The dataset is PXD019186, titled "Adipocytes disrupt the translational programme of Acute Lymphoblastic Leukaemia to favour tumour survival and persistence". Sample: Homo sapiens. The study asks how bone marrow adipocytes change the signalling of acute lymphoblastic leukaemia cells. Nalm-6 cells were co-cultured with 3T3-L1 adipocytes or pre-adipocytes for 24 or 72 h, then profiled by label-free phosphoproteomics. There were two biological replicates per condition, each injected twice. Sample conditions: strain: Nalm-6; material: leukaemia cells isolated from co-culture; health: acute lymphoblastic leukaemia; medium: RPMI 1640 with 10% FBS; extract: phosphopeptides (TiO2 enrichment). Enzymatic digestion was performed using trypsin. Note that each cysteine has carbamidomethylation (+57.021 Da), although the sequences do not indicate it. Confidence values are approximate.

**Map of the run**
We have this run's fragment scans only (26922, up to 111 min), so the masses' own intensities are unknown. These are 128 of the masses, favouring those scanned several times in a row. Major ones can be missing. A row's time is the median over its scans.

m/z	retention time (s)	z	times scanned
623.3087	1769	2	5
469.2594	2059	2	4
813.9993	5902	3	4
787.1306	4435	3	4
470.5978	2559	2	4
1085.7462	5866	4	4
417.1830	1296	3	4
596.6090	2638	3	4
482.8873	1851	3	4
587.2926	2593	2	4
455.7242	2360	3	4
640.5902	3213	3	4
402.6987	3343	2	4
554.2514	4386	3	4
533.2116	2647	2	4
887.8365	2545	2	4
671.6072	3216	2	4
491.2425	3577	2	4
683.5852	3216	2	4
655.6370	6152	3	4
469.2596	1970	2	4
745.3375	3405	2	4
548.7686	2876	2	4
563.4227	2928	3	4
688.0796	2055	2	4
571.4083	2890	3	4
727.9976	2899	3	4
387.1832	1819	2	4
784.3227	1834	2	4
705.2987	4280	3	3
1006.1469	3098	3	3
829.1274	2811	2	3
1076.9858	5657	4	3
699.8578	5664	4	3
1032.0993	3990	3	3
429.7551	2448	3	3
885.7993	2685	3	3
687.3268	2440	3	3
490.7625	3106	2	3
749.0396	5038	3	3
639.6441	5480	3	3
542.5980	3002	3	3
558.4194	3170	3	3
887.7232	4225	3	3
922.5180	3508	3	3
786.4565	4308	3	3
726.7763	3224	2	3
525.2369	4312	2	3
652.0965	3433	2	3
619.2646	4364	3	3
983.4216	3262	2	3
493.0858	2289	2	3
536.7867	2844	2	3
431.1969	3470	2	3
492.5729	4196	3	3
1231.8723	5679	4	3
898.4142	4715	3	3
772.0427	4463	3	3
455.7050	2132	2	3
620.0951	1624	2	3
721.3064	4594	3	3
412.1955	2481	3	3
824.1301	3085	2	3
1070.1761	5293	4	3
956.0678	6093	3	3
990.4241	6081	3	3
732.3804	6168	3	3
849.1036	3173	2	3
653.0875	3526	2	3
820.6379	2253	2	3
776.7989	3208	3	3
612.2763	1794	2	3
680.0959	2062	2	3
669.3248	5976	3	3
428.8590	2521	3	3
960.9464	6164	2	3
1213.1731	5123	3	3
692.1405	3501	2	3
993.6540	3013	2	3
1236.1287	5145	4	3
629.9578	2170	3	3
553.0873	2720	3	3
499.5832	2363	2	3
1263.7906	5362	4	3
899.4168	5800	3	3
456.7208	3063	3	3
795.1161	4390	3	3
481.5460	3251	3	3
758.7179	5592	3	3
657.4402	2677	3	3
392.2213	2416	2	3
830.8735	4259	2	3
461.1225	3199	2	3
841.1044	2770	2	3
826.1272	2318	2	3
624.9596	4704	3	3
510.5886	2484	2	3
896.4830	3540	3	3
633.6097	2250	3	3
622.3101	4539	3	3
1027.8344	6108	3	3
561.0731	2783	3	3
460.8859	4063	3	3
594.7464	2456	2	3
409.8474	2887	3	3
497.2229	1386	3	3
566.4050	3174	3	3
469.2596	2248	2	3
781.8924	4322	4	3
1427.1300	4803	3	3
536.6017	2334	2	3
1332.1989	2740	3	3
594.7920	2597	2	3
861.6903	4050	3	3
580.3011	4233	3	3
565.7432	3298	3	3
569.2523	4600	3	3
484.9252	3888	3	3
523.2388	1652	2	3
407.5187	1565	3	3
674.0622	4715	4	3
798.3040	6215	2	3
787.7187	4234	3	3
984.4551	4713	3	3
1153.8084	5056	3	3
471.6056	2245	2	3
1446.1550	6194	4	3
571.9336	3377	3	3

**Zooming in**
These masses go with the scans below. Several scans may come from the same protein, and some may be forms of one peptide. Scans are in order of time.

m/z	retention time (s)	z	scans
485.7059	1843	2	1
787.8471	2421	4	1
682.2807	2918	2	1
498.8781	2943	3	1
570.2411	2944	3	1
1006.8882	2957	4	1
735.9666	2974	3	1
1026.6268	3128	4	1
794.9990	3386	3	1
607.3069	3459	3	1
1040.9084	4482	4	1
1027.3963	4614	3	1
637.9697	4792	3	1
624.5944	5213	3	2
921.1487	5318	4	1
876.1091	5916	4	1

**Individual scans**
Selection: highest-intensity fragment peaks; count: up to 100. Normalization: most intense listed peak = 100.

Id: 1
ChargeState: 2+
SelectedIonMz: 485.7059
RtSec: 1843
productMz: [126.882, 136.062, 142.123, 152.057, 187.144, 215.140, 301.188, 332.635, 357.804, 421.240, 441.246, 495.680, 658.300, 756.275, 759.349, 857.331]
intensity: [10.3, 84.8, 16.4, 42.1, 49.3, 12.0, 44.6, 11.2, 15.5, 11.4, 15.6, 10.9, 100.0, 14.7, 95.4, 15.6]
Best hit: ITGCAS(ph)PGK, strong
Protein: T-complex protein 1 subunit delta (CCT4, P50991)
Annotated peaks:
301.19: y3
756.28: y7
857.33: y8
215.14: b2
441.25: y5-H3PO4
658.30: y7-H3PO4
759.35: y8-H3PO4
187.14: a2

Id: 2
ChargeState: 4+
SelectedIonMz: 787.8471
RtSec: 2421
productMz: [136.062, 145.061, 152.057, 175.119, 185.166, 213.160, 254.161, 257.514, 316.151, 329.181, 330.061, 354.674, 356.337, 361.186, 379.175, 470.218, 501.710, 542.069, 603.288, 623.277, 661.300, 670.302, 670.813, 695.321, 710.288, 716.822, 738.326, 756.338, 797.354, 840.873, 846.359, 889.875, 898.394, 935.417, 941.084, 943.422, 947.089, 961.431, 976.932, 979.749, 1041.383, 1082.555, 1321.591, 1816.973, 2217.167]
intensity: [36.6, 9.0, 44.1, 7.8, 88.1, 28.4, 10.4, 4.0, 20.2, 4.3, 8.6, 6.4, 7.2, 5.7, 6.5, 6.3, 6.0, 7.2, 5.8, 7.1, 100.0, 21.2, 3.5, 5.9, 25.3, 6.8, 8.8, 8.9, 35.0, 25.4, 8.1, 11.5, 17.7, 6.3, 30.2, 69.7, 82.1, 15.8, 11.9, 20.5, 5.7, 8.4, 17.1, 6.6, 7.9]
Best hit: LVPRPGSGSSSGSSNSGSQPGSHPGSQS(ph)GSGER, very weak or LVPRPGSGSSSGSSNSGSQPGSHPGSQSGS(ph)GER, very weak or LVPRPGSGSSSGSSNSGSQPGSHPGS(ph)QSGSGER, very weak or LVPRPGSGSSSGSSNSGSQPGS(ph)HPGSQSGSGER, very weak
Protein: Mitogen-activated protein kinase kinase kinase kinase 4 (MAP4K4, O95819)
Annotated peaks (top candidate):
175.12: y1
361.19: y3
1041.38: y10
710.29: y14++
846.36: y17++
889.88: y18++
213.16: b2
1082.56: b12
943.42: y10-H3PO4
1321.59: y14-H3PO4
661.30: y14-H3PO4++
797.35: y17-H3PO4++
840.87: y18-H3PO4++
185.17: a2
145.06: internal GS
254.16: internal PR
379.18: internal PGSH

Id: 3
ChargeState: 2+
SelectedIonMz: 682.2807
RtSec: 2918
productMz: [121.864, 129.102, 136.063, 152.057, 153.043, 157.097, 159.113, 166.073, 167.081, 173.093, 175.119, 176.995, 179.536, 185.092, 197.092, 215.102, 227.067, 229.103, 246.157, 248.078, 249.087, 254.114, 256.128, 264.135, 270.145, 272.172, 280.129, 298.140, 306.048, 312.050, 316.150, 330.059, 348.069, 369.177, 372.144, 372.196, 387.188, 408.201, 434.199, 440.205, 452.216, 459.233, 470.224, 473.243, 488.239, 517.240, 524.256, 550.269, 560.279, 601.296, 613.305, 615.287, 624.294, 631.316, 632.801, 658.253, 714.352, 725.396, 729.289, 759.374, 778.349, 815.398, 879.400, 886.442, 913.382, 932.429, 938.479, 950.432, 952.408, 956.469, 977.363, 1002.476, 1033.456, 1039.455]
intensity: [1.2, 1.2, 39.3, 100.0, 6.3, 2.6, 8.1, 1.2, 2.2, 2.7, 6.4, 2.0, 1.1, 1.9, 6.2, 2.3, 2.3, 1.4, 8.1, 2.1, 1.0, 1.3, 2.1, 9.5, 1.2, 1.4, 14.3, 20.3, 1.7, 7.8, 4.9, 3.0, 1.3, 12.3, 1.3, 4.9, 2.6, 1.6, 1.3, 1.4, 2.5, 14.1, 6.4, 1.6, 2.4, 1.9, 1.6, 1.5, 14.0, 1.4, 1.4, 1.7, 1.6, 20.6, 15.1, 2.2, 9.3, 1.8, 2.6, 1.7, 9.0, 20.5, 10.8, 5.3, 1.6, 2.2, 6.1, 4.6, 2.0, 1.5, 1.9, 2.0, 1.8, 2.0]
Best hit: (ac)-ATTATM(ox)ATSGS(ph)AR, strong or (ac)-ATTATM(ox)ATS(ph)GSAR, very weak
Protein: Eukaryotic initiation factor 4A-III (EIF4A3, P38919)
Annotated peaks (top candidate):
175.12: y1
246.16: y2
658.25: y6
729.29: y7
977.36: y9
215.10: b2
316.15: b3
387.19: b4
488.24: b5
372.20: y4-H3PO4
459.23: y5-H3PO4
560.28: y6-H3PO4
631.32: y7-H3PO4
778.35: y8-H3PO4
879.40: y9-H3PO4
913.38: y9-CH4SO
440.21: y9-H3PO4++
950.43: y10-H3PO4
197.09: b2-H2O
298.14: b3-H2O
369.18: b4-H2O
470.22: b5-H2O

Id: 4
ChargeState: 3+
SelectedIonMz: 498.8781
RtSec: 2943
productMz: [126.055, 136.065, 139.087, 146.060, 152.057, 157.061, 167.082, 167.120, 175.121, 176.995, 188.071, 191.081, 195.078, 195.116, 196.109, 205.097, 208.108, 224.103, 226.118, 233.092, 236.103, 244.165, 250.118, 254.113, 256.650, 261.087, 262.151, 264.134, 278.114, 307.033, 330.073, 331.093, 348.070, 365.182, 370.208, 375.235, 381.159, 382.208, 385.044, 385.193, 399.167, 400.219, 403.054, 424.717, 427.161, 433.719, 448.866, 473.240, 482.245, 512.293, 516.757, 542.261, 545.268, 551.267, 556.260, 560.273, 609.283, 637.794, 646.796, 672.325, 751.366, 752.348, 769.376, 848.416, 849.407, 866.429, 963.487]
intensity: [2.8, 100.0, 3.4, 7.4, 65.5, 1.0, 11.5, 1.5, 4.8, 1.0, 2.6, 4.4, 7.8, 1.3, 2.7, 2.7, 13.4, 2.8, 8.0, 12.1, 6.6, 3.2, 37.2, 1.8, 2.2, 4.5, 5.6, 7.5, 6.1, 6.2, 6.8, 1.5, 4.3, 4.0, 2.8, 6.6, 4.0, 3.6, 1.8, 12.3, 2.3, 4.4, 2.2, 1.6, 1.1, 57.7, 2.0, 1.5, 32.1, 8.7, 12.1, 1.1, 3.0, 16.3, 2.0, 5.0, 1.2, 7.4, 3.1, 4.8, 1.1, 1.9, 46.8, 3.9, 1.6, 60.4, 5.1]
Best hit: NYSS(ph)PPPCHLSR, strong
Protein: Transcriptional repressor NF-X1 (NFX1, Q12986)
Annotated peaks:
175.12: y1
262.15: y2
375.24: y3
512.29: y4
256.65: y4++
672.33: y5
769.38: y6
385.19: y6++
866.43: y7
433.72: y7++
963.49: y8
482.25: y8++
278.11: b2
751.37: y6-H2O
752.35: y6-NH3
848.42: y7-H2O
849.41: y7-NH3
424.72: y7-H2O++
473.24: y8-H2O++
516.76: y9-H3PO4++
560.27: y10-H3PO4++
261.09: b2-NH3
250.12: a2

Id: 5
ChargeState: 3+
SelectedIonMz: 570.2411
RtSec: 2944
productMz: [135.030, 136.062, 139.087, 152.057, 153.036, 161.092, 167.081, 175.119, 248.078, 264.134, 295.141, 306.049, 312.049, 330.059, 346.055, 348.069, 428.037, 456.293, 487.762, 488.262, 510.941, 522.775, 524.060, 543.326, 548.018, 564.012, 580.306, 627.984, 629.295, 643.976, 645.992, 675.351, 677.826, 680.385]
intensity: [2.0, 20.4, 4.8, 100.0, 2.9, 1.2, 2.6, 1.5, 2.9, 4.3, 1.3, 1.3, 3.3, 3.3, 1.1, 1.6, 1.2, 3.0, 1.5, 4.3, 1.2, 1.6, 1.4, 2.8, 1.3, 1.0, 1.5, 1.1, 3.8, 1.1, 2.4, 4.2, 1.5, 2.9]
Best hit: TSS(ph)PPSS(ph)PQHSPALR, weak or TS(ph)SPPSS(ph)PQHSPALR, very weak or T(ph)SSPPSS(ph)PQHSPALR, very weak
Protein: PR domain zinc finger protein 2 (PRDM2, Q13029), if the peptide is right
Annotated peaks (top candidate):
175.12: y1
456.29: y4
543.33: y5
680.39: y6
487.76: y9-H3PO4++
161.09: a2

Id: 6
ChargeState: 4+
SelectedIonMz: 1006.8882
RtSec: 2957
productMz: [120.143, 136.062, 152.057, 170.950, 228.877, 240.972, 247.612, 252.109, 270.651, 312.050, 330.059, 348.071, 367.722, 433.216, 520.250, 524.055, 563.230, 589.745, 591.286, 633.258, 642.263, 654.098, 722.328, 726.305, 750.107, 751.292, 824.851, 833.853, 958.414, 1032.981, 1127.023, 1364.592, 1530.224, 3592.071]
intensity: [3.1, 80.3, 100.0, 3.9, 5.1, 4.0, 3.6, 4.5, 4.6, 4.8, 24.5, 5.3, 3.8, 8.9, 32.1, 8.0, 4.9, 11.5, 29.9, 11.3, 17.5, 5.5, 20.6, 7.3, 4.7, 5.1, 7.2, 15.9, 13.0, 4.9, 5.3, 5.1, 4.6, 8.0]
Best hit: HNSDAHSTTSSASPAQS(ph)PCYSNQSDDGSDTEMASGSNR isolated at M+1, very weak or HNSDAHSTTSSASPAQSPCYSNQSDDGS(ph)DTEMASGSNR isolated at M+1, very weak or HNSDAHSTTSSASPAQSPCY(ph)SNQSDDGSDTEMASGSNR isolated at M+1, very weak or HNSDAHSTTSSASPAQSPCYSNQS(ph)DDGSDTEMASGSNR isolated at M+1, very weak
Protein: SIN3-HDAC complex-associated factor (SINHCAF, Q9NP50), if the peptide is right
Annotated peaks (top candidate):
433.22: y4
520.25: y5
591.29: y6
722.33: y7
252.11: b2
563.23: b11++
642.26: b13++
726.31: b15++
589.75: b12-H2O++
633.26: b13-H2O++
824.85: b17-H3PO4++

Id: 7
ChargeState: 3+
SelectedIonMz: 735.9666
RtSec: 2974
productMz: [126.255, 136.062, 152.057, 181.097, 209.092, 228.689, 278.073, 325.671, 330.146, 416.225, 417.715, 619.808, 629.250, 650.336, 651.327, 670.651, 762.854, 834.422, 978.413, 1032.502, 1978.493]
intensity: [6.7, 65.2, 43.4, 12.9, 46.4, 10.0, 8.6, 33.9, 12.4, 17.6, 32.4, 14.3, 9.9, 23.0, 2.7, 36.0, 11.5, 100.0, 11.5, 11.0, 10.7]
Best hit: (pyro)-QPPYS(ph)PHHS(ph)PTPSPHGSPR, weak or (pyro)-QPPYS(ph)PHHSPT(ph)PSPHGSPR, very weak
Protein: Nuclear factor of activated T-cells, cytoplasmic 1 (NFATC1, O95644), if the peptide is right
Annotated peaks (top candidate):
416.23: y4
650.34: y6
325.67: y6++
834.42: y8
417.72: y8++
209.09: b2
619.81: y12-H3PO4++
181.10: a2

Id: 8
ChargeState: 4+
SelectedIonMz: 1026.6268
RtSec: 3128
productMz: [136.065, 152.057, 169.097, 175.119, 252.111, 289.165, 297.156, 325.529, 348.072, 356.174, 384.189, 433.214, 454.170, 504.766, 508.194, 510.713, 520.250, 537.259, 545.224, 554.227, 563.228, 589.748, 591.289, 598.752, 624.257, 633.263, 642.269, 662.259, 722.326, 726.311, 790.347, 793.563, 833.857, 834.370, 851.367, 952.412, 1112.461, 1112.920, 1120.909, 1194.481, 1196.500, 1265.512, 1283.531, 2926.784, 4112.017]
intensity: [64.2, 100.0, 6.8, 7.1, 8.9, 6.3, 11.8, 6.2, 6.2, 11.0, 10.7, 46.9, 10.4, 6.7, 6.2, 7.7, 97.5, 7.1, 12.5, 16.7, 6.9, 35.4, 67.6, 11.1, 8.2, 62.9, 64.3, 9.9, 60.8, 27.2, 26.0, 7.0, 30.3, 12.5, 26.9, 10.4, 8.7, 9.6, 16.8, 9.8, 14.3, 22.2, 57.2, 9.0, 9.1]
Best hit: HNSDAHSTTSSASPAQSPCYS(ph)NQSDDGS(ph)DTEMASGSNR, very weak or HNSDAHSTTSSASPAQSPCYSNQS(ph)DDGS(ph)DTEMASGSNR, very weak or HNSDAHSTTSSASPAQSPCYS(ph)NQS(ph)DDGSDTEMASGSNR, very weak or HNSDAHSTTSSASPAQSPCY(ph)SNQSDDGS(ph)DTEMASGSNR, very weak
Protein: SIN3-HDAC complex-associated factor (SINHCAF, Q9NP50), if the peptide is right
Annotated peaks (top candidate):
175.12: y1
289.17: y2
433.21: y4
520.25: y5
591.29: y6
722.33: y7
851.37: y8
952.41: y9
252.11: b2
454.17: b4
662.26: b6
563.23: b11++
1196.50: b12
598.75: b12++
1283.53: b13
642.27: b13++
726.31: b15++
790.35: b16++
833.86: b17++
510.71: b10-H2O++
554.23: b11-H2O++
589.75: b12-H2O++
1265.51: b13-H2O
633.26: b13-H2O++
169.10: internal PA
297.16: internal PAQ
384.19: internal SPAQ

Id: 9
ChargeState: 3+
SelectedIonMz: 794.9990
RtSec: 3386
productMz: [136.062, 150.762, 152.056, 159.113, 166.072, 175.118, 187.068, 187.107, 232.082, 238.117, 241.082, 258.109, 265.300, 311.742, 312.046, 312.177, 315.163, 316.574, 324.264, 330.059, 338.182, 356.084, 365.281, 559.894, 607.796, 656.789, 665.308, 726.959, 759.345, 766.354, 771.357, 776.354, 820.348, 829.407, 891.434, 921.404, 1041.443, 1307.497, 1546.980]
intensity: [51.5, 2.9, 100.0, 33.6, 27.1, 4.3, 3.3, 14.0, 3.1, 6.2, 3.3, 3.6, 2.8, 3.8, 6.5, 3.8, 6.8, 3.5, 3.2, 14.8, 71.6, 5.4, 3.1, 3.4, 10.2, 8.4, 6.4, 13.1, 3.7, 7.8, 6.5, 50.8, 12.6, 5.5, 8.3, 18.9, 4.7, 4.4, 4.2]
Best hit: SVQEGENPDDGVRGS(ph)PPEDYR, strong
Protein: RNA-binding protein 34 (RBM34, P42696)
Annotated peaks:
175.12: y1
338.18: y2
776.35: y6
656.79: y11++
820.35: y14++
187.11: b2
315.16: b3
607.80: y11-H3PO4++
665.31: y12-H3PO4++
771.36: y14-H3PO4++
921.40: y17-H3PO4++
159.11: a2
258.11: internal QE

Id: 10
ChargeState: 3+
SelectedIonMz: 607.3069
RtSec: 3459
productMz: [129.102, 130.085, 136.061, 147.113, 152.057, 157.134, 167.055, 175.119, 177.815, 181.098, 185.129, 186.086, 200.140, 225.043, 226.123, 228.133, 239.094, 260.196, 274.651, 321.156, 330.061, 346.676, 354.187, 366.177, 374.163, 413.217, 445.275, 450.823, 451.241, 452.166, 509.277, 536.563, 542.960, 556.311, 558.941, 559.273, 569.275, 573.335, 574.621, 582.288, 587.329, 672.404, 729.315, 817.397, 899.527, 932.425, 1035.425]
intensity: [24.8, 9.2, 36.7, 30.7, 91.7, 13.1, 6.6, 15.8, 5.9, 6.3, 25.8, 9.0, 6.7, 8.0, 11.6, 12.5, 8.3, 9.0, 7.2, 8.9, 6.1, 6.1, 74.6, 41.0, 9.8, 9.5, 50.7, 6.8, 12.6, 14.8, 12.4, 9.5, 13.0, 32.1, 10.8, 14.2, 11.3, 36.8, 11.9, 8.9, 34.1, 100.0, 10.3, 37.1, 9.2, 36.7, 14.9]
Best hit: ARGS(ph)PPTSSNIVQGQIK, very strong
Protein: WD repeat-containing protein 7 (WDR7, Q9Y4E6)
Annotated peaks:
147.11: y1
260.20: y2
445.28: y4
573.34: y5
672.40: y6
899.53: y8
452.17: b4
374.16: b7++
1035.43: b10
129.10: y1-H2O
130.09: y1-NH3
556.31: y5-NH3
354.19: b4-H3PO4
451.24: b5-H3PO4
226.12: b5-H3PO4++
274.65: b6-H3PO4++
729.32: b7-H2O
186.09: internal QG
200.14: internal NI-CO
228.13: internal NI
413.22: internal VQGQ

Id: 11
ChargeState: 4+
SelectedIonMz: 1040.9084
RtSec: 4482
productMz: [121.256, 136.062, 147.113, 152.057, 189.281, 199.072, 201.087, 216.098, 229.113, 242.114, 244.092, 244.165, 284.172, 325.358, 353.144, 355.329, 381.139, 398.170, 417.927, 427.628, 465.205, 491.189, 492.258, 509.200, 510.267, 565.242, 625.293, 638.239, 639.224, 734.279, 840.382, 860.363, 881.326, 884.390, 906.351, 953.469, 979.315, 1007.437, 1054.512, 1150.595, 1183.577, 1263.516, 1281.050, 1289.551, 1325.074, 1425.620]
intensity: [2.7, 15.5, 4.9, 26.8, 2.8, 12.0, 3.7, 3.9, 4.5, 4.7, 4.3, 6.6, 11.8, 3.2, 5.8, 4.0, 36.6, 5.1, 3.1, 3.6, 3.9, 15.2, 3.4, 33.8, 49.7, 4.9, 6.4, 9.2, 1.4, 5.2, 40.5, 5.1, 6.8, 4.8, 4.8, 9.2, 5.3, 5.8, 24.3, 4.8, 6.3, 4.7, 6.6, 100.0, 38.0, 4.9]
Best hit: (pyro)-QAS(ph)EQENEDSMAEAPESNHPEDQETMETISQDPEHK, strong
Protein: tRNA (adenine(58)-N(1))-methyltransferase non-catalytic subunit TRM6 (TRMT6, Q9UJA5)
Annotated peaks:
147.11: y1
284.17: y2
510.27: y4
625.29: y5
840.38: y7
953.47: y8
1054.51: y9
1007.44: y17++
1289.55: y22++
1325.07: y23++
492.26: y4-H2O
1281.05: y22-NH3++
381.14: b4-H3PO4
509.20: b5-H3PO4
638.24: b6-H3PO4
881.33: b8-H3PO4
201.09: internal AE
216.10: internal SQ
244.09: internal EN

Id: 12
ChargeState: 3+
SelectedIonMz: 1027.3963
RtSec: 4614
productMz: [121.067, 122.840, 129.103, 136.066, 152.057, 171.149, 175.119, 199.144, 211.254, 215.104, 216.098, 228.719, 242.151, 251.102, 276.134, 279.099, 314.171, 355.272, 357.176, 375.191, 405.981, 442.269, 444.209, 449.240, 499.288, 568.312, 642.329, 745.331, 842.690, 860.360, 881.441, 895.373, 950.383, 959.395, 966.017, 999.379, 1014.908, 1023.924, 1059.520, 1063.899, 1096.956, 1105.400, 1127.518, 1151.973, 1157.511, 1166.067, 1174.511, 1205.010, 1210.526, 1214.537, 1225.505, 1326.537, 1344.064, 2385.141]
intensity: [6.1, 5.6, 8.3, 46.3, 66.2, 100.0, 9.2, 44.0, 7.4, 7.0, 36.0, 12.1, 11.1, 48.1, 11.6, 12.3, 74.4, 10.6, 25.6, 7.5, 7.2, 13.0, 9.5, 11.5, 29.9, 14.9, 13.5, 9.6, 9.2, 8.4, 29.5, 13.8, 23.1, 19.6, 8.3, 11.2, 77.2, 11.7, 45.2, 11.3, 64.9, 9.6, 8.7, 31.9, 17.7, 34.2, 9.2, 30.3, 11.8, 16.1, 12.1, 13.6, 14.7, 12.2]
Best hit: VVDYSQFQES(ph)DDADEDYGRDS(ph)GPPTK, weak or VVDYS(ph)QFQESDDADEDYGRDS(ph)GPPTK, very weak or VVDY(ph)SQFQESDDADEDYGRDS(ph)GPPTK, very weak
Protein: Nuclear ubiquitous casein and cyclin-dependent kinase substrate 1 (NUCKS1, Q9H1E3)
Annotated peaks (top candidate):
442.27: y4
499.29: y5
1157.51: y10
199.14: b2
314.17: b3
129.10: y1-H2O
568.31: y6-H3PO4
1059.52: y10-H3PO4
745.33: y14-H3PO4++
860.36: y16-H3PO4++
171.15: a2

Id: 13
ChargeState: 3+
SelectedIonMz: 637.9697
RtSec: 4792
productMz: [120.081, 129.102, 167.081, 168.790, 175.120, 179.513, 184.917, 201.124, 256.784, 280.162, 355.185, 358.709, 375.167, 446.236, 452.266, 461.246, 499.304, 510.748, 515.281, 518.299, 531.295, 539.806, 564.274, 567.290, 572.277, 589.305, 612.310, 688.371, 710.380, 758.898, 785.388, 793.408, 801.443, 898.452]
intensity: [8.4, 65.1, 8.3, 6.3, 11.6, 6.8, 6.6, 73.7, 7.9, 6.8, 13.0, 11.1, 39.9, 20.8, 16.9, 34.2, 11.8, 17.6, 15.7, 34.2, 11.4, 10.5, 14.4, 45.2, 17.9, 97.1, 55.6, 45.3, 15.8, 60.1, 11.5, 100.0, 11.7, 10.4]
Best hit: DLS(ph)PPRYDSLVQSQAR, very strong
Protein: CDK5 regulatory subunit-associated protein 2 (CDK5RAP2, Q96SN8)
Annotated peaks:
175.12: y1
461.25: y4
589.31: y5
688.37: y6
801.44: y7
710.38: y12++
758.90: y13++
572.28: y5-NH3
793.41: y14-H3PO4++
201.12: a2

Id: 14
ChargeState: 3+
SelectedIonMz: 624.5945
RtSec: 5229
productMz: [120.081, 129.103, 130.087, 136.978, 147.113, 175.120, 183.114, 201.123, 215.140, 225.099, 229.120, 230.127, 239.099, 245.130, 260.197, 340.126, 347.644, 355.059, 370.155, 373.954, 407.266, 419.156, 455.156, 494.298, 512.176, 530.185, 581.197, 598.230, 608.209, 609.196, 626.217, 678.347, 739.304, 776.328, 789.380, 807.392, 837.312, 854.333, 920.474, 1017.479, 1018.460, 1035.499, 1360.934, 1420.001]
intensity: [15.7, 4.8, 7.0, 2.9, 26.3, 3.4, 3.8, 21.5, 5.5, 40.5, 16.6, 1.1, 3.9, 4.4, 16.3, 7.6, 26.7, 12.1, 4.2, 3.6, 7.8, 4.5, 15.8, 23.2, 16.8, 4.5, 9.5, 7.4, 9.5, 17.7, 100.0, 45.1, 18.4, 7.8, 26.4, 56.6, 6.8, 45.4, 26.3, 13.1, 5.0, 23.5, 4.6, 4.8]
Best hit: SHDDGNIDLES(ph)DSFLK, strong
Protein: Protein SON (SON, P18583)
Annotated peaks:
147.11: y1
260.20: y2
407.27: y3
494.30: y4
776.33: y6
1018.46: y8
225.10: b2
340.13: b3
455.16: b4
512.18: b5
626.22: b6
739.30: b7
370.16: b7++
854.33: b8
129.10: y1-H2O
130.09: y1-NH3
678.35: y6-H3PO4
807.39: y7-H3PO4
920.47: y8-H3PO4
1035.50: y9-H3PO4
608.21: b6-H2O
609.20: b6-NH3
837.31: b8-NH3
419.16: b8-NH3++
201.12: internal ID-CO
229.12: internal ID
120.08: immonium F

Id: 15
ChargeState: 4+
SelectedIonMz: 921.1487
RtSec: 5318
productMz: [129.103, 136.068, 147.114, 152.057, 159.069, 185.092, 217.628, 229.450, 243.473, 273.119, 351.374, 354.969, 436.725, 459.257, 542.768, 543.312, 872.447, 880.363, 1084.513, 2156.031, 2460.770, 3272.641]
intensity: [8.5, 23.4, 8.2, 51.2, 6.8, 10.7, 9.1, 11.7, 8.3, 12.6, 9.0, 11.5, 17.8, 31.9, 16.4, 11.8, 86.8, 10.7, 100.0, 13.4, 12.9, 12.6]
Best hit: YTLENKEEGS(ph)LSDTEADAVS(ph)GQLPDPTTNPSAGK, very weak or YTLENKEEGS(ph)LS(ph)DTEADAVSGQLPDPTTNPSAGK, very weak or YTLENKEEGSLS(ph)DTEADAVS(ph)GQLPDPTTNPSAGK, very weak or YT(ph)LENKEEGS(ph)LSDTEADAVSGQLPDPTTNPSAGK, very weak
Protein: Leucine-rich repeat-containing protein 47 (LRRC47, Q8N1G4), if the peptide is right
Annotated peaks (top candidate):
147.11: y1
459.26: y5
872.45: y9
436.73: y9++
1084.51: y11
542.77: y11++
129.10: y1-H2O
880.36: b15-NH3++
185.09: internal PS

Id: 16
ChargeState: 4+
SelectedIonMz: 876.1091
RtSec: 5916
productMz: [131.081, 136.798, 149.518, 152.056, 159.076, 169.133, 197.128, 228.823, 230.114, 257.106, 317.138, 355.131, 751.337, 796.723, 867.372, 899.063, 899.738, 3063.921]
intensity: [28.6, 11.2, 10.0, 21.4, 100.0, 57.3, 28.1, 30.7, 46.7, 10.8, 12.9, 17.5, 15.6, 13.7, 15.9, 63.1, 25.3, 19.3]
Best hit: unidentified

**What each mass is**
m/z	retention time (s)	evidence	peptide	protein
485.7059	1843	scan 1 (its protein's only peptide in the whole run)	ITGCAS(ph)PGK	CCT4 (rests on one peptide)
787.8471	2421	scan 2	LVPRPGSGSSSGSSNSGSQPGSHPGSQS(ph)GSGER (site uncertain)	MAP4K4
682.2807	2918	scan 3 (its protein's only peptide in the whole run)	(ac)-ATTATM(ox)ATSGS(ph)AR (site uncertain)	EIF4A3 (rests on one peptide)
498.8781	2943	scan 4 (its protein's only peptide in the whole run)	NYSS(ph)PPPCHLSR	NFX1 (rests on one peptide)
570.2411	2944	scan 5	TSS(ph)PPSS(ph)PQHSPALR (uncertain)	PRDM2, if the peptide is right
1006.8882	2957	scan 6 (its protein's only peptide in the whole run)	HNSDAHSTTSSASPAQS(ph)PCYSNQSDDGSDTEMASGSNR isolated at M+1 (only a guess)	SINHCAF, if the peptide is right (rests on one peptide)
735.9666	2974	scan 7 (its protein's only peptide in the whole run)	(pyro)-QPPYS(ph)PHHS(ph)PTPSPHGSPR (only a guess)	NFATC1, if the peptide is right (rests on one peptide)
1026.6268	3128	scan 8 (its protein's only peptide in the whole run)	HNSDAHSTTSSASPAQSPCYS(ph)NQSDDGS(ph)DTEMASGSNR (only a guess)	SINHCAF, if the peptide is right (rests on one peptide)
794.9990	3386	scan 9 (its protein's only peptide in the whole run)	SVQEGENPDDGVRGS(ph)PPEDYR	RBM34 (rests on one peptide)
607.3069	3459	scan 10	ARGS(ph)PPTSSNIVQGQIK	WDR7
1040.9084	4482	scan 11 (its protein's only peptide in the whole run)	(pyro)-QAS(ph)EQENEDSMAEAPESNHPEDQETMETISQDPEHK	TRMT6 (rests on one peptide)
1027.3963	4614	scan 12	VVDYSQFQES(ph)DDADEDYGRDS(ph)GPPTK (site uncertain)	NUCKS1
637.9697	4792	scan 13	DLS(ph)PPRYDSLVQSQAR	CDK5RAP2
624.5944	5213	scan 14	SHDDGNIDLES(ph)DSFLK	SON
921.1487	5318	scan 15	YTLENKEEGS(ph)LSDTEADAVS(ph)GQLPDPTTNPSAGK (only a guess)	LRRC47, if the peptide is right
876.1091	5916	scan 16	unknown	-